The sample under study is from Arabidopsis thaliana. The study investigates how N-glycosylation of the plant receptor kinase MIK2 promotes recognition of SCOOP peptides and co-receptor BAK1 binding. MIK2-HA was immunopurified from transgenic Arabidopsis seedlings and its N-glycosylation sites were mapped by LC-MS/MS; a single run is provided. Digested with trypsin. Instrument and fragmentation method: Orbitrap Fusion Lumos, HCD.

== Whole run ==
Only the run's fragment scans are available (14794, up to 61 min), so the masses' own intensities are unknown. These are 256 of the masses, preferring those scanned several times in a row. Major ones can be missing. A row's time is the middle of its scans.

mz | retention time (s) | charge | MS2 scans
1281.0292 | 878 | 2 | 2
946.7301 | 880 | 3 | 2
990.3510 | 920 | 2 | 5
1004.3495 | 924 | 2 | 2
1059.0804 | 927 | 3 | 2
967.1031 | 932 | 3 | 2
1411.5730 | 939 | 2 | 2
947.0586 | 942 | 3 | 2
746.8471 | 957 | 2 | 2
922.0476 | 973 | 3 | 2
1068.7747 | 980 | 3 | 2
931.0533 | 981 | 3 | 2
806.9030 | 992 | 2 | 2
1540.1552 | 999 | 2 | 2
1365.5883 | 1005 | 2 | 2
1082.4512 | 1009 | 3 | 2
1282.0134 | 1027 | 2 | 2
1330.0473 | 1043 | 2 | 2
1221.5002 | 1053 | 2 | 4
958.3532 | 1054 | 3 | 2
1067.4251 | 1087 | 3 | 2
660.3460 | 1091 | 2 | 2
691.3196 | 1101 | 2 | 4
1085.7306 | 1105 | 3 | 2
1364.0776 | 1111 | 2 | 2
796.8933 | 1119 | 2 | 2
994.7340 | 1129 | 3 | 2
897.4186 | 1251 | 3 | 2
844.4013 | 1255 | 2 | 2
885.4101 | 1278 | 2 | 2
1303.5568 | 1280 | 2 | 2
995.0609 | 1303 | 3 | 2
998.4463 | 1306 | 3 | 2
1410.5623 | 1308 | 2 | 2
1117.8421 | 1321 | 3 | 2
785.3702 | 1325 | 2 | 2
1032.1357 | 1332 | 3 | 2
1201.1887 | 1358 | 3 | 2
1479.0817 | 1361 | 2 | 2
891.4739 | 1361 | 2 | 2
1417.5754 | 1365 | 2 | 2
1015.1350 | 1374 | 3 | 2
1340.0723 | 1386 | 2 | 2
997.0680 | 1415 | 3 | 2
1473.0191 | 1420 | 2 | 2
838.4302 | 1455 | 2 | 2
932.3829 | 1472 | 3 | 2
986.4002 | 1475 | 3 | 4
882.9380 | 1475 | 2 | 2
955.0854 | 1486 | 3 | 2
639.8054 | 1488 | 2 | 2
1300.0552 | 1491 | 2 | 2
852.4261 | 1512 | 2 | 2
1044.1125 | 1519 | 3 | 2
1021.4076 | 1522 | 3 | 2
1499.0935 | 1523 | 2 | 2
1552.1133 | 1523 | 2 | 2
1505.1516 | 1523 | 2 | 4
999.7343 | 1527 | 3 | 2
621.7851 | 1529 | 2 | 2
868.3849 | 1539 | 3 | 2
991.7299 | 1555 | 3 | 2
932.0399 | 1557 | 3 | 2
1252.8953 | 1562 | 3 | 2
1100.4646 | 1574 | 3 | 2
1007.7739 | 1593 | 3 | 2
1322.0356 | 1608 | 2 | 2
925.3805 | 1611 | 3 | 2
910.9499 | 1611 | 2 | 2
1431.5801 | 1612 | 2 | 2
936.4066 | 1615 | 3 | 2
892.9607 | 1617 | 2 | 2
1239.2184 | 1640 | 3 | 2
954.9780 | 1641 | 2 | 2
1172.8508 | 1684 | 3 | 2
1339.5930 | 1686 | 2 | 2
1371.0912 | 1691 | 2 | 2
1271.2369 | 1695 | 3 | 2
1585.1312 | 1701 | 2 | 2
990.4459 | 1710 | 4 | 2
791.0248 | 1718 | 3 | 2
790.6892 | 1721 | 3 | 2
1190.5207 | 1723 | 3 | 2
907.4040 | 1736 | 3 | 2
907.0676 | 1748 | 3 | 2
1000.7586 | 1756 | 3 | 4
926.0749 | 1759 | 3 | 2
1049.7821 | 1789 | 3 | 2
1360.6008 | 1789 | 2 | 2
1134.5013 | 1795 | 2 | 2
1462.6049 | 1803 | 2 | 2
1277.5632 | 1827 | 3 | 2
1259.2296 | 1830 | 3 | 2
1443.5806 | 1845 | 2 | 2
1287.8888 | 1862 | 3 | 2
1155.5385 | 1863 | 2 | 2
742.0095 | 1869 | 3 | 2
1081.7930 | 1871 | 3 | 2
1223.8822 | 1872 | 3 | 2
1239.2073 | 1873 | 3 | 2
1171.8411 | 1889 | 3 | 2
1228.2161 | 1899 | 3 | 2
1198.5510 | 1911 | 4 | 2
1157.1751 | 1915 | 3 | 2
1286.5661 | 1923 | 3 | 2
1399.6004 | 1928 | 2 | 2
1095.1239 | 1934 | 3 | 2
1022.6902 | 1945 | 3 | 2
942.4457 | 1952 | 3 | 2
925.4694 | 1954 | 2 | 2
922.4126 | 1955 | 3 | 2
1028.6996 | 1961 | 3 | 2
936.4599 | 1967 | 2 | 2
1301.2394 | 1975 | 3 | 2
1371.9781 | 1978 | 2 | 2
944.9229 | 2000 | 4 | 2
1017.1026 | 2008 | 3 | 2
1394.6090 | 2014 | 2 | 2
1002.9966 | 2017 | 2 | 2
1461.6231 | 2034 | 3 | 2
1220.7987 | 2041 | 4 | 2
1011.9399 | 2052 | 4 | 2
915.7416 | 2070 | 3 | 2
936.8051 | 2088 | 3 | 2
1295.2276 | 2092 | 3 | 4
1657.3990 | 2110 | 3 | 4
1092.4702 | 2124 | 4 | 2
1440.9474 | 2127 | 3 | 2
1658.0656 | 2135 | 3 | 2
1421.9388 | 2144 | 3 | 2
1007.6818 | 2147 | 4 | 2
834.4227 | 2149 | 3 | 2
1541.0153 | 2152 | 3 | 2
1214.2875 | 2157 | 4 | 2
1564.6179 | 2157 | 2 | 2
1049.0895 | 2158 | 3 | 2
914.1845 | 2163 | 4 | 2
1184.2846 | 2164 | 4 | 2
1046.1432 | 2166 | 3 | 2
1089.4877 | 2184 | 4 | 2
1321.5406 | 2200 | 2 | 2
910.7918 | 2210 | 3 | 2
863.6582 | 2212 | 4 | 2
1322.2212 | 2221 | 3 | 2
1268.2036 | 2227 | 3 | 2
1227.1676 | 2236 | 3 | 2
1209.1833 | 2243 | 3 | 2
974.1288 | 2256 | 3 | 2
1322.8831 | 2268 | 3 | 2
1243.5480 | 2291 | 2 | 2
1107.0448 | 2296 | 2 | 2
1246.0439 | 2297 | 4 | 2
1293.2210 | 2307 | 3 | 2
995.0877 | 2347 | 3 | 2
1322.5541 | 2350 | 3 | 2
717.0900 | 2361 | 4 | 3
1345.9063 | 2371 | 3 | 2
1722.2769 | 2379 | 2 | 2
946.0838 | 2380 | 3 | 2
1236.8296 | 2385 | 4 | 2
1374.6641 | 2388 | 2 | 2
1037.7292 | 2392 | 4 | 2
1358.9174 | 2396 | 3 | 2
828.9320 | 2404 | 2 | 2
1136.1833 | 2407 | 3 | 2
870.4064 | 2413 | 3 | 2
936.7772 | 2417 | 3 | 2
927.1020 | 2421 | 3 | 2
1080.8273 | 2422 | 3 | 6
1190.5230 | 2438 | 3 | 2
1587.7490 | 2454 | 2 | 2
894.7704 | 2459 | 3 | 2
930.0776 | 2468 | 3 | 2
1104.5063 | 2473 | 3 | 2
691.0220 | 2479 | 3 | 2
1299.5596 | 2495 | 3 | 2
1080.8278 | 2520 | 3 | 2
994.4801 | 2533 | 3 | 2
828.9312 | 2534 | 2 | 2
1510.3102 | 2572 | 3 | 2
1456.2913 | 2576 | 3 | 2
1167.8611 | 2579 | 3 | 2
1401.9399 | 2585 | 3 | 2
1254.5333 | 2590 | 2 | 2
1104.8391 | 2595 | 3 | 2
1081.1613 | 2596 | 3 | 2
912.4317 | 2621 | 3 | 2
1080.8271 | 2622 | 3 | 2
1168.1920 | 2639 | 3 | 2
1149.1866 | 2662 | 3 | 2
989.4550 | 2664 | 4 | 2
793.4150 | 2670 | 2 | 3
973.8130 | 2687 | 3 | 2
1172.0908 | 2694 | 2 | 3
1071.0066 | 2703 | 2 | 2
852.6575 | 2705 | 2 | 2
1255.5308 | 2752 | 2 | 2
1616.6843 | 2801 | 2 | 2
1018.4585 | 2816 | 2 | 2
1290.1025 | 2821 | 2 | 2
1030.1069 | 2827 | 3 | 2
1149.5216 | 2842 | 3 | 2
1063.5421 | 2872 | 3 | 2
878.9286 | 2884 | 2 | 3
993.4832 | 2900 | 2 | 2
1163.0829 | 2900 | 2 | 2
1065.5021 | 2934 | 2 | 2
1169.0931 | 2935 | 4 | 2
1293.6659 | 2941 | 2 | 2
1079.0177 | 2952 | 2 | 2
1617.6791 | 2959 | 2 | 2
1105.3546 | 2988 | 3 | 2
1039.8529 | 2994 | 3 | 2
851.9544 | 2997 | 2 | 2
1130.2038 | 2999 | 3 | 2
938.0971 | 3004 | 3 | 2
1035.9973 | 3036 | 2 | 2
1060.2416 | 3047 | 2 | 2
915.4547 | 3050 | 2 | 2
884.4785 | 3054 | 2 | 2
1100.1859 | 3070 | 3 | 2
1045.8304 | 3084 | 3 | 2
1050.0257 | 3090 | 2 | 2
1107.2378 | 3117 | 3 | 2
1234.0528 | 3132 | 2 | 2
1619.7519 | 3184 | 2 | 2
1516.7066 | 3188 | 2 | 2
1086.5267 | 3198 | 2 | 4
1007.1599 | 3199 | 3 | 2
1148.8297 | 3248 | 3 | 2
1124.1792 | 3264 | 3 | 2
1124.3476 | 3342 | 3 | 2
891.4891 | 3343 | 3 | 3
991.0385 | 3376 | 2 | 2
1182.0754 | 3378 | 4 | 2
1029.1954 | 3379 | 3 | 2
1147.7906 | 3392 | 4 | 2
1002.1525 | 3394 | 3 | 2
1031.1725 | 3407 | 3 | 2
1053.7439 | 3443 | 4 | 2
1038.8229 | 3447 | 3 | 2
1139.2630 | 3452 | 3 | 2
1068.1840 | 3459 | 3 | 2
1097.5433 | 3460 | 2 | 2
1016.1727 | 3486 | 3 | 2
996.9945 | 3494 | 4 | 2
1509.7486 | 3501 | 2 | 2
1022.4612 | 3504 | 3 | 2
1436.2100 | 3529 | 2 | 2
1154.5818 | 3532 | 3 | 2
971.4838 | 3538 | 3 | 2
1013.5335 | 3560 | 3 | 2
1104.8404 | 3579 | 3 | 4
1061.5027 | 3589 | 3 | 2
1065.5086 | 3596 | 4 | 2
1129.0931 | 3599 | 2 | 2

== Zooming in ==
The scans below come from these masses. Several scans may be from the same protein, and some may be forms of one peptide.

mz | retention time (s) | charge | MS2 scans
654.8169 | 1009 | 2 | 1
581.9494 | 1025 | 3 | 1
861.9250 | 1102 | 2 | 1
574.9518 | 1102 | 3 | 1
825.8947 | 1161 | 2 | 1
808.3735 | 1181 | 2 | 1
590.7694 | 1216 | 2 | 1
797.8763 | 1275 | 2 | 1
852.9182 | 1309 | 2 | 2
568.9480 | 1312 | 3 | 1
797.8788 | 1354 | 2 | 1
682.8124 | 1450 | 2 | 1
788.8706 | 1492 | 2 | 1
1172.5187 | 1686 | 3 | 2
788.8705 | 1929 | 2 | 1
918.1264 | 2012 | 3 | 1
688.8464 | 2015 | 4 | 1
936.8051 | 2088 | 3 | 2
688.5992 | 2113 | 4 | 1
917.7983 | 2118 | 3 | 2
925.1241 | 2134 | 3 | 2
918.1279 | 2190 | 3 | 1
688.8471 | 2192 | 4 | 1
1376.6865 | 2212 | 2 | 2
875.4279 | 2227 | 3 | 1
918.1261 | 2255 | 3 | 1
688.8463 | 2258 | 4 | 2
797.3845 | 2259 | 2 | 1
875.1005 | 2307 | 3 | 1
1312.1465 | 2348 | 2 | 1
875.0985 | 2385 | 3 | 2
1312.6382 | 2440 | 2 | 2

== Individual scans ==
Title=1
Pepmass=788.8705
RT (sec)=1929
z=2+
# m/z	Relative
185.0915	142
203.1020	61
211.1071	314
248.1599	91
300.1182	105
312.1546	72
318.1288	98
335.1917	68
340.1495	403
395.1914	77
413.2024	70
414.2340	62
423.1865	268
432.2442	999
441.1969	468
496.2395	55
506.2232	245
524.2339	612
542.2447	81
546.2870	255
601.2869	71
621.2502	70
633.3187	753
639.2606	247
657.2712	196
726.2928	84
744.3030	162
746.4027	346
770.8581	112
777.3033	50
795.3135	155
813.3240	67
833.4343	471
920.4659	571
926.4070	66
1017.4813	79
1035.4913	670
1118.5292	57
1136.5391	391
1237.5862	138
Fragment assignments:
185.0915	int PS
203.1020	int TT
211.1071	b2
248.1599	y2
300.1182	int TTD-H2O
312.1546	a3
318.1288	int TTD
335.1917	y3
340.1495	b3
413.2024	a4
414.2340	y4-H2O
423.1865	b4-H2O
432.2442	y4
441.1969	b4
524.2339	b5-H2O
542.2447	b5
546.2870	y5
633.3187	y6
639.2606	b6-H2O
657.2712	b6
726.2928	b7-H2O
744.3030	b7
746.4027	y7
813.3240	b8-H2O
833.4343	y8
920.4659	y9
926.4070	b9-H2O
1017.4813	y10-H2O
1035.4913	y10
1118.5292	y11-H2O
1136.5391	y11
1237.5862	y12
Suggested sequence: LN[Ammonia-loss]ETTDSSISNPSTK
Match probability: 75%
Alternative assignments: none in contention

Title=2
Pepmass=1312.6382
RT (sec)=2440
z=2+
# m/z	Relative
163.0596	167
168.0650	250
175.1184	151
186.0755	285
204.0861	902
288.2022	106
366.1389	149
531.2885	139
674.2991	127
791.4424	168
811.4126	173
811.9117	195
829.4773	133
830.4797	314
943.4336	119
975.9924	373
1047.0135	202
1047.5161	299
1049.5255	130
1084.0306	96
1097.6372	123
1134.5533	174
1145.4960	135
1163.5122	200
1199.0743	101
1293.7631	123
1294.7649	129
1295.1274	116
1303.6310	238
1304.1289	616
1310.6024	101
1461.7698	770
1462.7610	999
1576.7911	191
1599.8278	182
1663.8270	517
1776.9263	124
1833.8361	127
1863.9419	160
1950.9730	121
Fragment assignments:
175.1184	y1
288.2022	y2
531.2885	y4
674.2991	b6
791.4424	y6
943.4336	b9-H2O
975.9924	y17^2
1084.0306	y19^2
1134.5533	y20^2
1145.4960	b11-H2O
1163.5122	b11
1199.0743	y21^2
1303.6310	precursor-H2O^2
1304.1289	precursor-NH3^2
1461.7698	y12
1462.7610	y12 isotope
1576.7911	y13
1663.8270	y14
1776.9263	y15
1833.8361	b17
1863.9419	y16
1950.9730	y17
Suggested sequence: LNETTDSSISN[Deamidated]PSTKQEFLNEIR
Match probability: 90%
Alternative assignments: LNETTDSSISNPSTKQ[Deamidated]EFLNEIR - 5%

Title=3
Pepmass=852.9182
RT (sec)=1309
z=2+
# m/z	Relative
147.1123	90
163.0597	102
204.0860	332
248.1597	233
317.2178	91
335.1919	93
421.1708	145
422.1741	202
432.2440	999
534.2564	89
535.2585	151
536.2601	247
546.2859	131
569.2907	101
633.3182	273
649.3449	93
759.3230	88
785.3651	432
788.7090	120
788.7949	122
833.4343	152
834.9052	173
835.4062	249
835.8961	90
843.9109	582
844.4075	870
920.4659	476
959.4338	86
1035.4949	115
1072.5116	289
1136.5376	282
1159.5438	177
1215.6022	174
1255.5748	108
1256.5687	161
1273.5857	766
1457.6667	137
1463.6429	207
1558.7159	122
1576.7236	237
Fragment assignments:
147.1123	y1
248.1597	y2
335.1919	y3
432.2440	y4
546.2859	y5
569.2907	b5
633.3182	y6
785.3651	b7
833.4343	y8
843.9109	precursor-H2O^2
844.4075	precursor-NH3^2
920.4659	y9
959.4338	b9
1035.4949	y10
1072.5116	b10
1136.5376	y11
1159.5438	b11
1255.5748	b12-H2O
1256.5687	b12-NH3
1273.5857	b12
1457.6667	b14
1463.6429	y14
1558.7159	b15
1576.7236	y15
Suggested sequence: KLN[Ammonia-loss]ETTDSSISNPSTK
Match probability: 70%
Alternative assignments: none in contention

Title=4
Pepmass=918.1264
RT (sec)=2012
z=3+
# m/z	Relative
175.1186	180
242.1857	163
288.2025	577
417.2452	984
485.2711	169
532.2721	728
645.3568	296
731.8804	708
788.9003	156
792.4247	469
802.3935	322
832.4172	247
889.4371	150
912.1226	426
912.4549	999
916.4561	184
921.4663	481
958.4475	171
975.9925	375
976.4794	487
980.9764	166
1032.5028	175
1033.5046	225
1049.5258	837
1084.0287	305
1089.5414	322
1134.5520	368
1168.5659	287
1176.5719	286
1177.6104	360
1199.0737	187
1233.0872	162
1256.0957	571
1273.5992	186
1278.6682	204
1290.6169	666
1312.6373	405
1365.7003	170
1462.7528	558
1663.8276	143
Against scan 2, this peptide measures about 128.10 Da heavier. The peaks in common include scan 2's y1, y2, y14, y17^2, y19^2, y20^2 and y21^2. Shifted by that mass: that scan's b6 to 802.3935 (b7 here).
Fragment assignments:
175.1186	y1
242.1857	b2
288.2025	y2
417.2452	y3
485.2711	b4
532.2721	y4
645.3568	y5
731.8804	y12^2
788.9003	y13^2
792.4247	y6
802.3935	b7
832.4172	y14^2
912.1226	precursor-H2O^3
912.4549	precursor-NH3^3
916.4561	b17^2
921.4663	y7
958.4475	b9-H2O
975.9925	y17^2
980.9764	b18^2
1032.5028	y8-NH3
1033.5046	y18^2
1049.5258	y8
1084.0287	y19^2
1089.5414	b10
1134.5520	y20^2
1168.5659	b21^2
1176.5719	b11
1177.6104	y9
1199.0737	y21^2
1233.0872	b22^2
1256.0957	y22^2
1273.5992	b12-NH3
1278.6682	y10
1290.6169	b12
1312.6373	y23^2
1365.7003	y11
1462.7528	y12
1663.8276	y14
Suggested sequence: KLNETTDSSISNPSTKQEFLN[Deamidated]EIR
Match probability: 99%
Alternative assignments: none in contention

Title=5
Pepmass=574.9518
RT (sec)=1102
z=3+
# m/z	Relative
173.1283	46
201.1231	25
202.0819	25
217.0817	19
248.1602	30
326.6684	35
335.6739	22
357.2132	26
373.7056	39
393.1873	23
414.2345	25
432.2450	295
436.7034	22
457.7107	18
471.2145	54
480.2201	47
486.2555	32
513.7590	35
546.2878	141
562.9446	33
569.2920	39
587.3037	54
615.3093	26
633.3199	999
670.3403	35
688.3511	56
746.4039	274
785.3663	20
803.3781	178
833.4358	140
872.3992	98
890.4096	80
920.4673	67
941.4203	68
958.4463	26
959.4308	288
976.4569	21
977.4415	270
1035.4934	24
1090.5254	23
Fragment assignments:
173.1283	int SI-CO
201.1231	int SI
202.0819	int SN
217.0817	int TD
248.1602	y2
335.6739	b6-H2O^2
357.2132	b3
373.7056	y7^2
393.1873	b7-H2O^2
414.2345	y4-H2O
432.2450	y4
436.7034	b8-H2O^2
480.2201	b9-H2O^2
486.2555	b4
546.2878	y5
569.2920	b5-H2O
587.3037	b5
615.3093	y6-H2O
633.3199	y6
670.3403	b6-H2O
688.3511	b6
746.4039	y7
785.3663	b7-H2O
803.3781	b7
833.4358	y8
872.3992	b8-H2O
890.4096	b8
920.4673	y9
959.4308	b9-H2O
977.4415	b9
1035.4934	y10
1090.5254	b10
Suggested sequence: KLN[Deamidated]ETTDSSISNPSTK
Match probability: 95%
Alternative assignments: none in contention

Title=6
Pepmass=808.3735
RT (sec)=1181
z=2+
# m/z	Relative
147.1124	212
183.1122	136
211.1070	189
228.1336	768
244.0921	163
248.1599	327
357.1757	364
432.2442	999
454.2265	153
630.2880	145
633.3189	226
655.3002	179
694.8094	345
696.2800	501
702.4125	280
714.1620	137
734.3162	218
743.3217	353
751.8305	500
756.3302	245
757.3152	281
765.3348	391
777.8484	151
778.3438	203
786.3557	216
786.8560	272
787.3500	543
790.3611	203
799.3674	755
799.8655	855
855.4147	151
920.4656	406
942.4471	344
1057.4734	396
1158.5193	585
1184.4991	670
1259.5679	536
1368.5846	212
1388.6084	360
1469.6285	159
Compared with scan 5, this peptide measures about 107.10 Da lighter. The peaks in common include that scan's y2, y4, y6 and y9. Moved by the same mass: scan 5's b7 to 696.2800 (b6 here).
Fragment assignments:
147.1124	y1
211.1070	b2-NH3
228.1336	b2
244.0921	int NE
248.1599	y2
357.1757	b3
432.2442	y4
630.2880	y12^2
633.3189	y6
694.8094	y13^2
696.2800	b6
743.3217	y14-NH3^2
751.8305	y14^2
799.3674	precursor-H2O^2
799.8655	precursor-NH3^2
920.4656	y9
1057.4734	y10
1158.5193	y11
1184.4991	b11
1259.5679	y12
1368.5846	b13
1388.6084	y13
1469.6285	b14
Suggested sequence: LNETTDSSISNPSTK with a sodium ion in place of a proton (+21.982 Da) (unlocalised)
Match probability: 90%
Alternative assignments: none in contention

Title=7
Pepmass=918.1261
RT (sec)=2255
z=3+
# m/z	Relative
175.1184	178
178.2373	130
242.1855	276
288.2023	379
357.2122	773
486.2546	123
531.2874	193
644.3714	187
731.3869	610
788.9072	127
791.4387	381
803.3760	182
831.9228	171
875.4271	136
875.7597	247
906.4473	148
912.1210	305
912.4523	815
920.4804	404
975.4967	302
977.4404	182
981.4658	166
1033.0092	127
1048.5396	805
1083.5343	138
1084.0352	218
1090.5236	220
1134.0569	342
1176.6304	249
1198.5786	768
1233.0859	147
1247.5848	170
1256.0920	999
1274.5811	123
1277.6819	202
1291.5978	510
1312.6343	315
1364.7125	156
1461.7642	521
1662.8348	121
Same precursor as scan 4, but 4 min later. A modification may sit on another residue here, which would move the fragments between the two sites. The peaks in common include that scan's b2, b22^2, y1, y2, y22^2 and y23^2.
Fragment assignments:
175.1184	y1
242.1855	b2
288.2023	y2
357.2122	b3
486.2546	b4
531.2874	y4
644.3714	y5
731.3869	y12^2
791.4387	y6
803.3760	b7
831.9228	y14^2
875.4271	y23^3
875.7597	y23^3 isotope
912.1210	precursor-H2O^3
912.4523	precursor-NH3^3
920.4804	y7
975.4967	y17^2
977.4404	b9
981.4658	b18^2
1033.0092	y18^2
1048.5396	y8
1083.5343	y19^2
1084.0352	y19^2 isotope
1090.5236	b10
1134.0569	y20^2
1176.6304	y9
1198.5786	y21^2
1233.0859	b22^2
1247.5848	y22-NH3^2
1256.0920	y22^2
1274.5811	b12-NH3
1277.6819	y10
1291.5978	b12
1312.6343	y23^2
1364.7125	y11
1461.7642	y12
1662.8348	y14
Suggested sequence: KLN[Deamidated]ETTDSSISNPSTKQEFLNEIR
Match probability: 99%
Alternative assignments: none in contention

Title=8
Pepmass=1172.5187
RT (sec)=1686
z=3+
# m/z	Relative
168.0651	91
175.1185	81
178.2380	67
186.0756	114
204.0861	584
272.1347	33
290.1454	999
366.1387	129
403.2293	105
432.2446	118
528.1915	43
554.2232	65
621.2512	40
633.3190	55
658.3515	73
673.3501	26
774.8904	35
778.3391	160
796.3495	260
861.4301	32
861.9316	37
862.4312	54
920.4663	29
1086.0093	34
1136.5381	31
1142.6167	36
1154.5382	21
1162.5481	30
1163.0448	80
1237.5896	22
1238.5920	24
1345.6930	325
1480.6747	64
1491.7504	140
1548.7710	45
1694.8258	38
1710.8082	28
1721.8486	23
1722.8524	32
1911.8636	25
Fragment assignments: -
Suggested sequence: unidentified

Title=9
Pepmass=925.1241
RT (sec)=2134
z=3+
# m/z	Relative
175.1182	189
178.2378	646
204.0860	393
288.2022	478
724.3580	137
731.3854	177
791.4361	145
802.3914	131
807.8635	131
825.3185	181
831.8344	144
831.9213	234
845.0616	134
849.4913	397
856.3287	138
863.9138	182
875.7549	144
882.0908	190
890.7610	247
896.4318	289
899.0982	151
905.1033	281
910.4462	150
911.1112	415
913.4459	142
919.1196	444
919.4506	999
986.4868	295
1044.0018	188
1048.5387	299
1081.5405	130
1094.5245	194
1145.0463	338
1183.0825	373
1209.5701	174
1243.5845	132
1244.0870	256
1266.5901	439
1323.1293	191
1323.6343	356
Fragment assignments: -
Suggested sequence: unknown

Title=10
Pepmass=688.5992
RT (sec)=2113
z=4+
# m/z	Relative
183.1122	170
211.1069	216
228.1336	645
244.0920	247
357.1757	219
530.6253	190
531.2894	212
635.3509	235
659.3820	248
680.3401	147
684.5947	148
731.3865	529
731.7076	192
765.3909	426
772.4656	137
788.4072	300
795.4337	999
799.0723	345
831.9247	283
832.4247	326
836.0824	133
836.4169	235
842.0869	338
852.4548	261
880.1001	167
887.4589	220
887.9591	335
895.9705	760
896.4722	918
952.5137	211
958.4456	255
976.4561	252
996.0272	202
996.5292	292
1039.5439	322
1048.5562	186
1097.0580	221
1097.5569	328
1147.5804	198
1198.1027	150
Fragment assignments: -
Suggested sequence: none found

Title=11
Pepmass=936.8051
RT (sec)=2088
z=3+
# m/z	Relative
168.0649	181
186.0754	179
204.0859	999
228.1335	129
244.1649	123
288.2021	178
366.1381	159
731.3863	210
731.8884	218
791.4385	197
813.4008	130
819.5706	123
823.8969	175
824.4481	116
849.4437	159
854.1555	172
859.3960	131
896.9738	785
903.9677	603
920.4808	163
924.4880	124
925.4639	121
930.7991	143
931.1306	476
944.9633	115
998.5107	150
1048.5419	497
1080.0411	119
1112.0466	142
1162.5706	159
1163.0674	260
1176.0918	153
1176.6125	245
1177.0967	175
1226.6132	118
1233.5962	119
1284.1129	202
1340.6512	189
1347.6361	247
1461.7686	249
Fragment assignments:
288.2021	y2
731.3863	y12^2
731.8884	y12^2 isotope
791.4385	y6
920.4808	y7
930.7991	precursor-H2O^3
931.1306	precursor-NH3^3
944.9633	b17^2
1048.5419	y8
1112.0466	y19^2
1162.5706	y20^2
1163.0674	y20^2 isotope
1233.5962	b11
1284.1129	y22^2
1340.6512	y23^2
1347.6361	b12
1461.7686	y12
Suggested sequence: KLNETTD[Carbamidomethyl]SSISNPSTKQEFLNEIR
Match probability: 35%
Alternative assignments: none in contention

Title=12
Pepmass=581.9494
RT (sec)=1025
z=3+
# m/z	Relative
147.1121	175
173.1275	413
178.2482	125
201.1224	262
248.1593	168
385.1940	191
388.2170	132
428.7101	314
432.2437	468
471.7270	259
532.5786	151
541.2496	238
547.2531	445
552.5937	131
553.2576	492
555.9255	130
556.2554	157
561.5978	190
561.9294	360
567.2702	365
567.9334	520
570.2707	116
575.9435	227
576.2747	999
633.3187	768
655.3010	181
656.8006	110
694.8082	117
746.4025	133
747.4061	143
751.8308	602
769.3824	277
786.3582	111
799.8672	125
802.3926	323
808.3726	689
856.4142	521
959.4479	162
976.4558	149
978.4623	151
Fragment assignments: -
Suggested sequence: not identified

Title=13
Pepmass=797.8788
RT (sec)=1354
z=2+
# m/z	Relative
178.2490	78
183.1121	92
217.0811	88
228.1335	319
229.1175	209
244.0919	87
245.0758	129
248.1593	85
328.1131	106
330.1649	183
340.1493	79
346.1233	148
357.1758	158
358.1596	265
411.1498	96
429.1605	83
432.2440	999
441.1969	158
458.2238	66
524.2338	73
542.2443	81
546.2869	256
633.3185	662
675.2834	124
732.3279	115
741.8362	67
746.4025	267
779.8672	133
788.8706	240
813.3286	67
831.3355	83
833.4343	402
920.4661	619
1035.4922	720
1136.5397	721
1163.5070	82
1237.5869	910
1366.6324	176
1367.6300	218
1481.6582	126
Against scan 5, the neutral mass is about 128.09 Da lighter. Recurring here: that scan's y2, y4, y5, y6, y7, y8, y9 and y10. Moved by the same mass: that scan's b3 to 229.1175 (b2 here), b4 to 358.1596 (b3 here), b7 to 675.2834 (b6 here).
Fragment assignments:
217.0811	int TD
229.1175	b2
245.0758	int N[Deamidated]E
248.1593	y2
328.1131	int N[Deamidated]ET-H2O
330.1649	a3
340.1493	b3-H2O
346.1233	int N[Deamidated]ET
358.1596	b3
432.2440	y4
441.1969	b4-H2O
542.2443	b5-H2O
546.2869	y5
633.3185	y6
675.2834	b6
732.3279	y14-H2O^2
746.4025	y7
788.8706	precursor-H2O^2
831.3355	b8-H2O
833.4343	y8
920.4661	y9
1035.4922	y10
1136.5397	y11
1163.5070	b11
1237.5869	y12
1366.6324	y13
1367.6300	y13 isotope
1481.6582	y14
Suggested sequence: LN[Deamidated]ETTDSSISNPSTK
Match probability: 98%
Alternative assignments: none in contention

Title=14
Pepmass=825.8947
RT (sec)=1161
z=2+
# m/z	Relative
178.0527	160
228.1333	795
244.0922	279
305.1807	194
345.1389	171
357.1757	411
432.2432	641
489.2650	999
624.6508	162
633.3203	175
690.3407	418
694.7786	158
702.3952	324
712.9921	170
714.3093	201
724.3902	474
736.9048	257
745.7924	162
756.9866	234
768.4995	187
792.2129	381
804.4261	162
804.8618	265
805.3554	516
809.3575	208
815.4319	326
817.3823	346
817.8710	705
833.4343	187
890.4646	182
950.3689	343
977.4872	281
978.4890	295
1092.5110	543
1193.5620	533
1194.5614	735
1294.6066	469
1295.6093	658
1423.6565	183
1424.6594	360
Fragment assignments: -
Suggested sequence: no confident match

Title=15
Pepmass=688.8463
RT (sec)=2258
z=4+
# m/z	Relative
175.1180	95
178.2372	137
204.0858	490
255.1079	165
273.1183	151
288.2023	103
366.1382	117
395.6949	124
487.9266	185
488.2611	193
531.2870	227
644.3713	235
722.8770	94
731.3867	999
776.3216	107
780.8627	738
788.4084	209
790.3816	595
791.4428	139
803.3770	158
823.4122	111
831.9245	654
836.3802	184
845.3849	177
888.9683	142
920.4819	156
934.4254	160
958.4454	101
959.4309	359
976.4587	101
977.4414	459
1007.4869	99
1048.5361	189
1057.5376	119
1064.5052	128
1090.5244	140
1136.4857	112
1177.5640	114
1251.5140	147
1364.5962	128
The same neutral mass as scan 7, at another charge and at about the same time. Recurring here: that scan's y2, y4, y5, y6, y7, y8, y12^2 and y14^2.
Fragment assignments:
175.1180	y1
288.2023	y2
487.9266	y12^3
488.2611	y12^3 isotope
531.2870	y4
644.3713	y5
722.8770	y12-NH3^2
731.3867	y12^2
788.4084	y13^2
791.4428	y6
803.3770	b7
823.4122	y14-NH3^2
831.9245	y14^2
920.4819	y7
959.4309	b9-H2O
977.4414	b9
1048.5361	y8
1090.5244	b10
1177.5640	b11
Suggested sequence: KLN[Deamidated]ETTDSSISNPSTKQEFLNEIR
Match probability: 90%
Alternative assignments: none in contention

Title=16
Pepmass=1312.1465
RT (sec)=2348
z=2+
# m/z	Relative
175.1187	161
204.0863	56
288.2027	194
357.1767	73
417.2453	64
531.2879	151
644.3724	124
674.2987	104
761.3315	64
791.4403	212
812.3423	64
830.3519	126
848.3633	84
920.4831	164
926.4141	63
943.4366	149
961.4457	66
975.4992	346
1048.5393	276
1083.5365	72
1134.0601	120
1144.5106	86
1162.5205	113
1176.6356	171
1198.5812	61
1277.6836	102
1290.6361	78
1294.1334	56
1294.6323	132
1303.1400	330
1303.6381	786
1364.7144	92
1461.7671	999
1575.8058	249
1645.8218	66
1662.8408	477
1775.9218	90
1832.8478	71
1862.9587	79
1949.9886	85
Relative to scan 2, the neutral mass is about 0.98 Da lighter. Shared peaks include that scan's b6, y1, y2, y4, y6 and y12. Moved by the same mass: scan 2's b11 to 1162.5205, b17 to 1832.8478, y13 to 1575.8058, y14 to 1662.8408, y15 to 1775.9218.
Fragment assignments:
175.1187	y1
288.2027	y2
357.1767	b3
417.2453	y3
531.2879	y4
644.3724	y5
674.2987	b6
761.3315	b7
791.4403	y6
830.3519	b8-H2O
848.3633	b8
920.4831	y7
943.4366	b9-H2O
961.4457	b9
975.4992	y17^2
1048.5393	y8
1083.5365	y19^2
1134.0601	y20^2
1144.5106	b11-H2O
1162.5205	b11
1176.6356	y9
1198.5812	y21^2
1277.6836	y10
1303.1400	precursor-H2O^2
1303.6381	precursor-NH3^2
1364.7144	y11
1461.7671	y12
1575.8058	y13
1645.8218	y14-NH3
1662.8408	y14
1775.9218	y15
1832.8478	b17
1862.9587	y16
1949.9886	y17
Suggested sequence: LNETTDSSISNPSTKQEFLNEIR
Match probability: 99%
Alternative assignments: none in contention

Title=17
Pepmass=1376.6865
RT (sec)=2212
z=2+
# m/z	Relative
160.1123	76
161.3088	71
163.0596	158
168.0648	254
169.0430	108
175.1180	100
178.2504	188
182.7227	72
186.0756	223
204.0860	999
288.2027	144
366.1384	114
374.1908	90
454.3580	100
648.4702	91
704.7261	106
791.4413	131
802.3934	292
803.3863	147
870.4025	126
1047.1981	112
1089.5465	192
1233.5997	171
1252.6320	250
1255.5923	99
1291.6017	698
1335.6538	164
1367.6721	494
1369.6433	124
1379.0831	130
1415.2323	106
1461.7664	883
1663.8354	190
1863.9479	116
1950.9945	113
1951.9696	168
The same neutral mass as scan 4, at another charge, but 3 min later. A modification may sit on another residue here, which would move the fragments between the two sites. Shared peaks include that scan's b7, b10, y1, y2 and y14.
Fragment assignments:
175.1180	y1
288.2027	y2
791.4413	y6
802.3934	b7
1089.5465	b10
1291.6017	b12
1367.6721	precursor-H2O^2
1461.7664	y12
1663.8354	y14
1863.9479	y16
1950.9945	y17
Suggested sequence: KLNETTDSSISN[Deamidated]PSTKQEFLNEIR
Match probability: 90%
Alternative assignments: none in contention

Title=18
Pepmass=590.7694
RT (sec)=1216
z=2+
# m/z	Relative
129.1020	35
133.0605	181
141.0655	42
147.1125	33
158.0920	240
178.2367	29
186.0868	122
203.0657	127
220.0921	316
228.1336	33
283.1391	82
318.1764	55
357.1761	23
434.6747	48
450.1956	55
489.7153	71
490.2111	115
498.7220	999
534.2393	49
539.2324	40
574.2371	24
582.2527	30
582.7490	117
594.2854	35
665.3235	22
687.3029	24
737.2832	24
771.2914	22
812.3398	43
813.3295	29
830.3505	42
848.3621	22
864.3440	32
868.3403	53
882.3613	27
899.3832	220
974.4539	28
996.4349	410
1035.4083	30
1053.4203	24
Compared with scan 16, the neutral mass is about 1442.75 Da lighter. Recurring here: that scan's b3 and b8. Moved by the same mass: scan 16's y14 to 220.0921 (y2 here).
Fragment assignments:
133.0605	y1
203.0657	y2-NH3
220.0921	y2
228.1336	b2
357.1761	b3
490.2111	y5-NH3
582.2527	precursor-NH3^2
830.3505	b8-H2O
848.3621	b8
Suggested sequence: LNETTDSSISN
Match probability: 99%
Alternative assignments: none in contention

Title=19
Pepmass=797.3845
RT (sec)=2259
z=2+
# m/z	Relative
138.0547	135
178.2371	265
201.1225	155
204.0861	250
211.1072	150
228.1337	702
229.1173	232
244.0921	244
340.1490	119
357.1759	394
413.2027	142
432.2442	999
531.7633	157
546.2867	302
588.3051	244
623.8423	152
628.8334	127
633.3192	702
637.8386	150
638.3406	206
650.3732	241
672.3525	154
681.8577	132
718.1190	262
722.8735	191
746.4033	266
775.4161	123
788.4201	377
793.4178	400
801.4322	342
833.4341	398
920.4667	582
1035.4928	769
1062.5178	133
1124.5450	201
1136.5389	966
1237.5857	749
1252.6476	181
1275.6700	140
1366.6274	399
Compared with scan 13, this peptide measures about 0.99 Da lighter. Recurring here: that scan's y6, y7, y8, y9, y10, y11, y12 and y13. Shifted by that mass: that scan's b2 to 228.1337, b3 to 357.1759.
Fragment assignments:
201.1225	int SI
211.1072	b2-NH3
228.1337	b2
244.0921	int NE
340.1490	b3-NH3
357.1759	b3
432.2442	y4
546.2867	y5
633.3192	y6
746.4033	y7
833.4341	y8
920.4667	y9
1035.4928	y10
1136.5389	y11
1237.5857	y12
1366.6274	y13
Suggested sequence: LNETTDSSISNPSTK
Match probability: 99%
Alternative assignments: none in contention

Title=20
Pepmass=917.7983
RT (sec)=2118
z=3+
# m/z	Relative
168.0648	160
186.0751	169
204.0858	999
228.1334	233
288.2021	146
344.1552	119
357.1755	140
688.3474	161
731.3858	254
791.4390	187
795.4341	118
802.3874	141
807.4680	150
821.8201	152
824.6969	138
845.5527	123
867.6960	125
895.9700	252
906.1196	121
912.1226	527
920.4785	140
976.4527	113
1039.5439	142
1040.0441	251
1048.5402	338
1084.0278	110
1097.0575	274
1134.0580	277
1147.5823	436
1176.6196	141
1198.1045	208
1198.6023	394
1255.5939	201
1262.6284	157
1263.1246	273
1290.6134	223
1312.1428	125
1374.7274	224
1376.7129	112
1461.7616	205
Against scan 15, this peptide measures about 0.98 Da lighter. Recurring here: that scan's y2, y6, y7, y8 and y12^2. Shifted by that mass: scan 15's b7 to 802.3874, b9 to 976.4527.
Fragment assignments:
288.2021	y2
357.1755	int LNE
731.3858	y12^2
791.4390	y6
802.3874	b7
912.1226	precursor-NH3^3
920.4785	y7
976.4527	b9
1048.5402	y8
1134.0580	y20^2
1176.6196	y9
1255.5939	y22^2
1290.6134	b12
1312.1428	y23^2
1461.7616	y12
Suggested sequence: KLNETTDSSISNPSTKQEFLNEIR
Match probability: 99%
Alternative assignments: none in contention

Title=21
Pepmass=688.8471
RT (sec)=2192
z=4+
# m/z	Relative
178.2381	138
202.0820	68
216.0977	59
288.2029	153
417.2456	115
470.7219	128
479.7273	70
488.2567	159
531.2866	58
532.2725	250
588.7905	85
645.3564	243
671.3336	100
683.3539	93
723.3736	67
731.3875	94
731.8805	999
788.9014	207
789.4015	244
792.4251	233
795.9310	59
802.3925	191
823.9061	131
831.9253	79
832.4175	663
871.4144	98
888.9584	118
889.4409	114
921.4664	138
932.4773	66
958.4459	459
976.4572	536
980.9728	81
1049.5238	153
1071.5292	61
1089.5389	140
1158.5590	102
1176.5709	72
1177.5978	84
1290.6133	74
The same neutral mass as scan 17, in a different charge state and at about the same time. A modification may sit on another residue here, which would move the fragments between the two sites. The peaks in common include scan 17's b7, b10 and y2.
Fragment assignments:
202.0820	int SN
288.2029	y2
417.2456	y3
479.7273	b9-H2O^2
488.2567	y12^3
532.2725	y4
588.7905	b11^2
645.3564	y5
671.3336	int PSTKQE
683.3539	y11^2
723.3736	y12-NH3^2
731.8805	y12^2
788.9014	y13^2
789.4015	y13^2 isotope
792.4251	y6
802.3925	b7
823.9061	y14-NH3^2
832.4175	y14^2
871.4144	b8-H2O
888.9584	y15^2
921.4664	y7
932.4773	y16^2
958.4459	b9-H2O
976.4572	b9
980.9728	b18^2
1049.5238	y8
1071.5292	b10-H2O
1089.5389	b10
1158.5590	b11-H2O
1176.5709	b11
1290.6133	b12
Suggested sequence: KLNETTDSSISNPSTKQEFLN[Deamidated]EIR
Match probability: 98%
Alternative assignments: none in contention

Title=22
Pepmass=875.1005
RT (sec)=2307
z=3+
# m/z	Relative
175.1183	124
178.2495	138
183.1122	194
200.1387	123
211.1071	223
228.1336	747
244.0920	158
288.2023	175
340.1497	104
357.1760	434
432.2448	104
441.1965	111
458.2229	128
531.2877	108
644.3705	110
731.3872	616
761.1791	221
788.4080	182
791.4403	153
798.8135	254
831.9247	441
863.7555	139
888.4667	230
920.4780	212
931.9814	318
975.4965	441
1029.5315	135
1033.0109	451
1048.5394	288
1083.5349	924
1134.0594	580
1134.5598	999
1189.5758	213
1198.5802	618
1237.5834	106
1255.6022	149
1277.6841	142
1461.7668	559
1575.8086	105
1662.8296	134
The same neutral mass as scan 16, in a different charge state. The peaks in common include that scan's y10, y12, y13, y14, y17^2, y19^2, y20^2 and y21^2.
Fragment assignments:
175.1183	y1
200.1387	a2
211.1071	b2-NH3
228.1336	b2
244.0920	int NE
288.2023	y2
340.1497	b3-NH3
357.1760	b3
441.1965	b4-NH3
458.2229	b4
531.2877	y4
644.3705	y5
731.3872	y12^2
788.4080	y13^2
791.4403	y6
831.9247	y14^2
888.4667	y15^2
920.4780	y7
931.9814	y16^2
975.4965	y17^2
1033.0109	y18^2
1048.5394	y8
1083.5349	y19^2
1134.0594	y20^2
1134.5598	y20^2 isotope
1189.5758	y21-H2O^2
1198.5802	y21^2
1255.6022	y22^2
1277.6841	y10
1461.7668	y12
1575.8086	y13
1662.8296	y14
Suggested sequence: LNETTDSSISNPSTKQEFLNEIR
Match probability: 99%
Alternative assignments: none in contention

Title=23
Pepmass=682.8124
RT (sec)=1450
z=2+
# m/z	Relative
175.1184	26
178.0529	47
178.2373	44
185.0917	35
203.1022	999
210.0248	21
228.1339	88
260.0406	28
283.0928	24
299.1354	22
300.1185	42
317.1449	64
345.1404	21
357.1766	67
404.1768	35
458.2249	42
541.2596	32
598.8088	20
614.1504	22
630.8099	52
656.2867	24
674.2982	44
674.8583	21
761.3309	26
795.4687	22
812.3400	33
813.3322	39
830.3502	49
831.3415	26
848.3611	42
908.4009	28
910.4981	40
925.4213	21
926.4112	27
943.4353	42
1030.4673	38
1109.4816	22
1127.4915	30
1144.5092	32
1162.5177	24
Compared with scan 18, this peptide measures about 184.09 Da heavier. Shared peaks include scan 18's b2, b3 and b8. Shifted by that mass: scan 18's y1 to 317.1449 (y3 here), y2 to 404.1768 (y4 here).
Fragment assignments:
185.0917	y2-H2O
203.1022	y2
228.1339	b2
299.1354	y3-H2O
300.1185	y3-NH3
317.1449	y3
345.1404	int NET
357.1766	b3
404.1768	y4
458.2249	b4
541.2596	b5-H2O
656.2867	b6-H2O
674.2982	b6
761.3309	b7
830.3502	b8-H2O
831.3415	b8-NH3
848.3611	b8
943.4353	b9-H2O
1030.4673	b10-H2O
1144.5092	b11-H2O
1162.5177	b11
Suggested sequence: LNETTDSSISNPS
Match probability: 99%
Alternative assignments: none in contention

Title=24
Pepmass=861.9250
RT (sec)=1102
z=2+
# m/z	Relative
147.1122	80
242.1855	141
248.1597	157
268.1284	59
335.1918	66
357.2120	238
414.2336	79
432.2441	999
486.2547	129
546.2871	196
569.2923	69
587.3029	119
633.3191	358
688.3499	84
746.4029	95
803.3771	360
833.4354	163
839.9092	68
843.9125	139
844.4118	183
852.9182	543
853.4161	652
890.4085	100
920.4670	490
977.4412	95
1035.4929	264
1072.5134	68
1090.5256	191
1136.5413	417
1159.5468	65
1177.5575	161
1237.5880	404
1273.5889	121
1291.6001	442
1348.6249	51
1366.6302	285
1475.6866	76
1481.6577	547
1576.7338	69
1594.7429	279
Same neutral mass as scan 5, at another charge and at about the same time. Shared peaks include that scan's y2, y4, y5, y6, y7, y8, y9 and y10.
Fragment assignments:
147.1122	y1
242.1855	b2
248.1597	y2
335.1918	y3
357.2120	b3
414.2336	y4-H2O
432.2441	y4
486.2547	b4
546.2871	y5
569.2923	b5-H2O
587.3029	b5
633.3191	y6
688.3499	b6
746.4029	y7
803.3771	b7
833.4354	y8
852.9182	precursor-H2O^2
853.4161	precursor-NH3^2
890.4085	b8
920.4670	y9
977.4412	b9
1035.4929	y10
1072.5134	b10-H2O
1090.5256	b10
1136.5413	y11
1159.5468	b11-H2O
1177.5575	b11
1237.5880	y12
1273.5889	b12-H2O
1291.6001	b12
1348.6249	y13-H2O
1366.6302	y13
1475.6866	b14
1481.6577	y14
1576.7338	b15
1594.7429	y15
Suggested sequence: KLN[Deamidated]ETTDSSISNPSTK
Match probability: 99%
Alternative assignments: none in contention

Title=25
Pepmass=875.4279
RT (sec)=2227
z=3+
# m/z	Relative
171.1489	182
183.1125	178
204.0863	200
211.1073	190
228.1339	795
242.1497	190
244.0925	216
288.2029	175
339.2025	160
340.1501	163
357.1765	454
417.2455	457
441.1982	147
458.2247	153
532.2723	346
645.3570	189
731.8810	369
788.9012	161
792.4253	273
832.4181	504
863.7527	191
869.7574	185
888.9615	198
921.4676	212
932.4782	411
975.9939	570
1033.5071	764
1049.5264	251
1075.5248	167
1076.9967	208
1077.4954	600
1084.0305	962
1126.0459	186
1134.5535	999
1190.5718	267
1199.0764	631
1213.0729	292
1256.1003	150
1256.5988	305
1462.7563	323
The same neutral mass as scan 2, at another charge, but 4 min earlier. A modification may sit on another residue here, which would move the fragments between the two sites. Shared peaks include scan 2's y2, y17^2, y19^2, y20^2 and y21^2.
Fragment assignments:
211.1073	b2-NH3
228.1339	b2
244.0925	int NE
288.2029	y2
340.1501	b3-NH3
357.1765	b3
417.2455	y3
441.1982	b4-NH3
458.2247	b4
532.2723	y4
645.3570	y5
731.8810	y12^2
788.9012	y13^2
792.4253	y6
832.4181	y14^2
869.7574	precursor-NH3^3
888.9615	y15^2
921.4676	y7
932.4782	y16^2
975.9939	y17^2
1033.5071	y18^2
1049.5264	y8
1075.5248	y19-NH3^2
1084.0305	y19^2
1126.0459	y20-NH3^2
1134.5535	y20^2
1190.5718	y21-NH3^2
1199.0764	y21^2
1256.1003	y22^2
1256.5988	y22^2 isotope
1462.7563	y12
Suggested sequence: LNETTDSSISNPSTKQEFLN[Deamidated]EIR
Match probability: 99%
Alternative assignments: none in contention

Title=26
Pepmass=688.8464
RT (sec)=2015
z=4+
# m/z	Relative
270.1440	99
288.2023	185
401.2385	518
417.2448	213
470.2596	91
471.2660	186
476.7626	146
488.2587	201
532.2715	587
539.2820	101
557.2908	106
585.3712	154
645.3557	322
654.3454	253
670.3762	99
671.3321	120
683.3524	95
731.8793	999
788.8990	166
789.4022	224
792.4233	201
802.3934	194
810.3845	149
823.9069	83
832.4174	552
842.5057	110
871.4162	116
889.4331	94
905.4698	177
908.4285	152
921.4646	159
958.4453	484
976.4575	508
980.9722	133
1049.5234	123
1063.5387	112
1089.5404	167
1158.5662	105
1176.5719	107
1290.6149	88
Same neutral mass as scan 4, in a different charge state and at about the same time. The peaks in common include that scan's y4, y5, y6, y7, y8, y12^2, y13^2 and y14^2.
Fragment assignments:
288.2023	y2
417.2448	y3
488.2587	y12^3
532.2715	y4
645.3557	y5
671.3321	int PSTKQE
683.3524	y11^2
731.8793	y12^2
788.8990	y13^2
789.4022	y13^2 isotope
792.4233	y6
802.3934	b7
823.9069	y14-NH3^2
832.4174	y14^2
871.4162	b8-H2O
921.4646	y7
958.4453	b9-H2O
976.4575	b9
980.9722	b18^2
1049.5234	y8
1089.5404	b10
1158.5662	b11-H2O
1176.5719	b11
1290.6149	b12
Suggested sequence: KLNETTDSSISNPSTKQEFLN[Deamidated]EIR
Match probability: 99%
Alternative assignments: none in contention

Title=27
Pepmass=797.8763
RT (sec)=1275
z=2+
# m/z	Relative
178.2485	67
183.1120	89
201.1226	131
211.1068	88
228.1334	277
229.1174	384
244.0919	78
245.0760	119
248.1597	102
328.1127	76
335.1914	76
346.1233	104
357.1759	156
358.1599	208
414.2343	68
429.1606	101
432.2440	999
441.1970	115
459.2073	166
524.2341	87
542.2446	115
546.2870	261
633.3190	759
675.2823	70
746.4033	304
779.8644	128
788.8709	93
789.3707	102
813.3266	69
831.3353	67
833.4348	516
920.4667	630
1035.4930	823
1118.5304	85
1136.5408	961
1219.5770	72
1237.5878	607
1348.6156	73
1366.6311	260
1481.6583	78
Same precursor as scan 13. Shared peaks include that scan's y7, y8, y9, y10, y11, y12, y13 and y14.
Fragment assignments:
201.1226	a2
211.1068	b2-H2O
229.1174	b2
245.0760	int N[Deamidated]E
248.1597	y2
328.1127	int N[Deamidated]ET-H2O
335.1914	y3
346.1233	int N[Deamidated]ET
358.1599	b3
414.2343	y4-H2O
432.2440	y4
441.1970	b4-H2O
459.2073	b4
542.2446	b5-H2O
546.2870	y5
633.3190	y6
675.2823	b6
746.4033	y7
788.8709	precursor-H2O^2
789.3707	precursor-H2O^2 isotope
831.3353	b8-H2O
833.4348	y8
920.4667	y9
1035.4930	y10
1118.5304	y11-H2O
1136.5408	y11
1219.5770	y12-H2O
1237.5878	y12
1348.6156	y13-H2O
1366.6311	y13
1481.6583	y14
Suggested sequence: LN[Deamidated]ETTDSSISNPSTK
Match probability: 98%
Alternative assignments: none in contention

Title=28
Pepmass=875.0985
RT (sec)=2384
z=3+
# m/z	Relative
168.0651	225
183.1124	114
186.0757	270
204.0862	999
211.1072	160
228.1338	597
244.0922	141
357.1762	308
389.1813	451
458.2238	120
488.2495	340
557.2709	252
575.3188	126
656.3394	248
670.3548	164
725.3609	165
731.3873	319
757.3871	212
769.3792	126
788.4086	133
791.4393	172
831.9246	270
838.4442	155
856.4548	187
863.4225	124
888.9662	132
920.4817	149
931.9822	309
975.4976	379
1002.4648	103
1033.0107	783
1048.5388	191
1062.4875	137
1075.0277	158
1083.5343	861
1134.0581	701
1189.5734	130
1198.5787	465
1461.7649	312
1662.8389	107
The same neutral mass as scan 16, at another charge. The peaks in common include scan 16's y7, y8, y12, y14, y17^2, y19^2, y20^2 and y21^2.
Fragment assignments:
211.1072	b2-NH3
228.1338	b2
244.0922	int NE
357.1762	b3
458.2238	b4
731.3873	y12^2
788.4086	y13^2
791.4393	y6
831.9246	y14^2
920.4817	y7
931.9822	y16^2
975.4976	y17^2
1033.0107	y18^2
1048.5388	y8
1075.0277	y19-NH3^2
1083.5343	y19^2
1134.0581	y20^2
1189.5734	y21-H2O^2
1198.5787	y21^2
1461.7649	y12
1662.8389	y14
Suggested sequence: LNETTDSSISNPSTKQEFLNEIR
Match probability: 99%
Alternative assignments: none in contention

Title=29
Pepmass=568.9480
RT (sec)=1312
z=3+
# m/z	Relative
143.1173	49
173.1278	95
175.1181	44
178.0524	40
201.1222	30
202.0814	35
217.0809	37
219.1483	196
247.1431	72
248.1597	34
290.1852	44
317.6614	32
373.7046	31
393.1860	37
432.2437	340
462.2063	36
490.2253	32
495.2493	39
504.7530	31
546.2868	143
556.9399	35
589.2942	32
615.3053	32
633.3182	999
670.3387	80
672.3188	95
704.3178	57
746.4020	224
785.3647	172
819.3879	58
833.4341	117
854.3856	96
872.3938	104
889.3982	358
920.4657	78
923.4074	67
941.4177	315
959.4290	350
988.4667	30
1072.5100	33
Relative to scan 5, the neutral mass is about 18.01 Da lighter. Shared peaks include that scan's y2, y4, y5, y6, y7, y7^2, y8 and y9. Moved by the same mass: scan 5's b6 to 670.3387, b7 to 785.3647, b8 to 872.3938, b9 to 959.4290, b10 to 1072.5100.
Fragment assignments:
173.1278	int SI-CO
201.1222	int SI
202.0814	int SN
217.0809	int TD
248.1597	y2
373.7046	y7^2
393.1860	b7^2
432.2437	y4
546.2868	y5
615.3053	y6-H2O
633.3182	y6
670.3387	b6
746.4020	y7
785.3647	b7
833.4341	y8
854.3856	b8-H2O
872.3938	b8
920.4657	y9
941.4177	b9-H2O
959.4290	b9
1072.5100	b10
Suggested sequence: KLN[Ammonia-loss]ETTDSSISNPSTK
Match probability: 70%
Alternative assignments: none in contention

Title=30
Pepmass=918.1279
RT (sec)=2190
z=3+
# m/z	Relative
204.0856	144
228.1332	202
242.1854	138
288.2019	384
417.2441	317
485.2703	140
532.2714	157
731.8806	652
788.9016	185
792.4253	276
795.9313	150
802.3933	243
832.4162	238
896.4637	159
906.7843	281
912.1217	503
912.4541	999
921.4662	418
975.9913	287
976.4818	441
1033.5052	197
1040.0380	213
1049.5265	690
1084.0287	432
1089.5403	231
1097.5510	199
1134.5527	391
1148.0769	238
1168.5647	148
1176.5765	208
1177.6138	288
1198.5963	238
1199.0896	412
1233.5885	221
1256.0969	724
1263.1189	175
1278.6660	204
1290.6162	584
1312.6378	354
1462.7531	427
Same neutral mass as scan 21, in a different charge state and at about the same time. Shared peaks include that scan's y3, y4, y6, y7, y8, y12^2, y13^2 and y14^2.
Fragment assignments:
228.1332	int LN
242.1854	b2
288.2019	y2
417.2441	y3
485.2703	b4
532.2714	y4
731.8806	y12^2
788.9016	y13^2
792.4253	y6
802.3933	b7
832.4162	y14^2
912.1217	precursor-H2O^3
912.4541	precursor-NH3^3
921.4662	y7
975.9913	y17^2
1033.5052	y18^2
1049.5265	y8
1084.0287	y19^2
1089.5403	b10
1134.5527	y20^2
1168.5647	b21^2
1176.5765	b11
1177.6138	y9
1256.0969	y22^2
1278.6660	y10
1290.6162	b12
1312.6378	y23^2
1462.7531	y12
Suggested sequence: KLNETTDSSISNPSTKQEFLN[Deamidated]EIR
Match probability: 99%
Alternative assignments: none in contention

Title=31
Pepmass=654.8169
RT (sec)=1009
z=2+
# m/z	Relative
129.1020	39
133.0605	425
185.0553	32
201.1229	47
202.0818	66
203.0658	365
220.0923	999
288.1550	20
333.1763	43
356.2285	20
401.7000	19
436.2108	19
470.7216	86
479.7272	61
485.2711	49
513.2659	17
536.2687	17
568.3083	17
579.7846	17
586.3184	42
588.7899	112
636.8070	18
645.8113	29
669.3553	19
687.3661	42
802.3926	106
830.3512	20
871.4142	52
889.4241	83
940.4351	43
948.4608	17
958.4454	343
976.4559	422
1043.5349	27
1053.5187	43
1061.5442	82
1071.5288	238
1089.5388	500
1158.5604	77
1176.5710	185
Against scan 18, the neutral mass is about 128.10 Da heavier. Shared peaks include that scan's y1 and y2. Moved by the same mass: that scan's b2 to 356.2285 (b3 here), b3 to 485.2711 (b4 here), b8 to 976.4559 (b9 here).
Fragment assignments:
133.0605	y1
201.1229	int SI
202.0818	y2-H2O
203.0658	y2-NH3
220.0923	y2
288.1550	int SSI
333.1763	y3
356.2285	b3
401.7000	b7^2
436.2108	b8-H2O^2
479.7272	b9-H2O^2
485.2711	b4
536.2687	b10-H2O^2
568.3083	b5-H2O
579.7846	b11-H2O^2
586.3184	b5
588.7899	b11^2
645.8113	precursor-H2O^2
669.3553	b6-H2O
687.3661	b6
802.3926	b7
871.4142	b8-H2O
889.4241	b8
948.4608	a9
958.4454	b9-H2O
976.4559	b9
1061.5442	a10
1071.5288	b10-H2O
1089.5388	b10
1158.5604	b11-H2O
1176.5710	b11
Suggested sequence: KLNETTDSSISN
Match probability: 99%
Alternative assignments: none in contention

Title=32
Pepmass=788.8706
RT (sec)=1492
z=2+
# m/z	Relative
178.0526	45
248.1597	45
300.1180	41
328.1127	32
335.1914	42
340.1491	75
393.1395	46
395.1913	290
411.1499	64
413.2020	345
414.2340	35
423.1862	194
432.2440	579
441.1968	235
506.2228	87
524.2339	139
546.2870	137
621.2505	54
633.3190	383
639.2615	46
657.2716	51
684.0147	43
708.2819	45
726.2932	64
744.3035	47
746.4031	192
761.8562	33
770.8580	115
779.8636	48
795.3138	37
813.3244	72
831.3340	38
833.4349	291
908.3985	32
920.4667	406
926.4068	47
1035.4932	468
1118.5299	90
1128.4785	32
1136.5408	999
Compared with scan 19, the neutral mass is about 17.03 Da lighter. Shared peaks include scan 19's y4, y5, y6, y7, y8, y9, y10 and y11. Shifted by that mass: that scan's b3 to 340.1491.
Fragment assignments:
248.1597	y2
328.1127	int N[Ammonia-loss]ET
335.1914	y3
340.1491	b3
413.2020	a4
414.2340	y4-H2O
423.1862	b4-H2O
432.2440	y4
441.1968	b4
524.2339	b5-H2O
546.2870	y5
633.3190	y6
639.2615	b6-H2O
657.2716	b6
726.2932	b7-H2O
744.3035	b7
746.4031	y7
779.8636	precursor-H2O^2
813.3244	b8-H2O
831.3340	b8
833.4349	y8
920.4667	y9
926.4068	b9-H2O
1035.4932	y10
1118.5299	y11-H2O
1136.5408	y11
Suggested sequence: LN[Ammonia-loss]ETTDSSISNPSTK
Match probability: 70%
Alternative assignments: none in contention

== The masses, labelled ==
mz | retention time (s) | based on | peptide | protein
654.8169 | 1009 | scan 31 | KLNETTDSSISN | MIK2
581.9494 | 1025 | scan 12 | unknown | -
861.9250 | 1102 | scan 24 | KLN[Deamidated]ETTDSSISNPSTK | MIK2
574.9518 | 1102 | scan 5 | KLN[Deamidated]ETTDSSISNPSTK | MIK2
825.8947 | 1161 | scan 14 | unknown | -
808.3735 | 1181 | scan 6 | LNETTDSSISNPSTK + a sodium ion in place of a proton (+21.982 Da) (site open) | MIK2
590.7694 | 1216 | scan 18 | LNETTDSSISN | MIK2
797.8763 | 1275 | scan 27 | LN[Deamidated]ETTDSSISNPSTK | MIK2
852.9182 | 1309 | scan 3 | KLN[Ammonia-loss]ETTDSSISNPSTK (uncertain) | MIK2, if the peptide is right
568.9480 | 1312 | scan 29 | KLN[Ammonia-loss]ETTDSSISNPSTK (uncertain) | MIK2, if the peptide is right
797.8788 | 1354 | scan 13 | LN[Deamidated]ETTDSSISNPSTK | MIK2
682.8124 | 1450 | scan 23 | LNETTDSSISNPS | MIK2
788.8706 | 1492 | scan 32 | LN[Ammonia-loss]ETTDSSISNPSTK (uncertain) | MIK2, if the peptide is right
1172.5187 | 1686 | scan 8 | unknown | -
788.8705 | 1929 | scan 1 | LN[Ammonia-loss]ETTDSSISNPSTK (uncertain) | MIK2, if the peptide is right
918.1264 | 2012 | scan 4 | KLNETTDSSISNPSTKQEFLN[Deamidated]EIR | MIK2
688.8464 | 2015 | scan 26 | KLNETTDSSISNPSTKQEFLN[Deamidated]EIR | MIK2
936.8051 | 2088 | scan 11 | KLNETTD[Carbamidomethyl]SSISNPSTKQEFLNEIR (only a guess) | MIK2, if the peptide is right
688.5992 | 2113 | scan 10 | unknown | -
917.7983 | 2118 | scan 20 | KLNETTDSSISNPSTKQEFLNEIR | MIK2
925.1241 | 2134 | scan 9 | unknown | -
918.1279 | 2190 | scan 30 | KLNETTDSSISNPSTKQEFLN[Deamidated]EIR | MIK2
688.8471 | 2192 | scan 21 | KLNETTDSSISNPSTKQEFLN[Deamidated]EIR | MIK2
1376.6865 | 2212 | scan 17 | KLNETTDSSISN[Deamidated]PSTKQEFLNEIR | MIK2
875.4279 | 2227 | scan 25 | LNETTDSSISNPSTKQEFLN[Deamidated]EIR | MIK2
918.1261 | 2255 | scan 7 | KLN[Deamidated]ETTDSSISNPSTKQEFLNEIR | MIK2
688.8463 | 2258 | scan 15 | KLN[Deamidated]ETTDSSISNPSTKQEFLNEIR | MIK2
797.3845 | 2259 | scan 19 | LNETTDSSISNPSTK | MIK2
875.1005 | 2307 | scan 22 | LNETTDSSISNPSTKQEFLNEIR | MIK2
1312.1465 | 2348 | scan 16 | LNETTDSSISNPSTKQEFLNEIR | MIK2
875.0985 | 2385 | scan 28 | LNETTDSSISNPSTKQEFLNEIR | MIK2
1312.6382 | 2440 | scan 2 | LNETTDSSISN[Deamidated]PSTKQEFLNEIR (site uncertain) | MIK2

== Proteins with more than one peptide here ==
- Scans 2, 4, 5, 6, 7, 13, 15, 16, 17, 18, 19, 20, 21, 22, 23, 24, 25, 26, 27, 28, 30 and 31: 7 peptides of MDIS1-interacting receptor like kinase 2 (MIK2, Q8VZG8). These scans cover residues 803-826 of its 1045 residues. Scans 1, 3, 11, 29 and 32 may belong here too.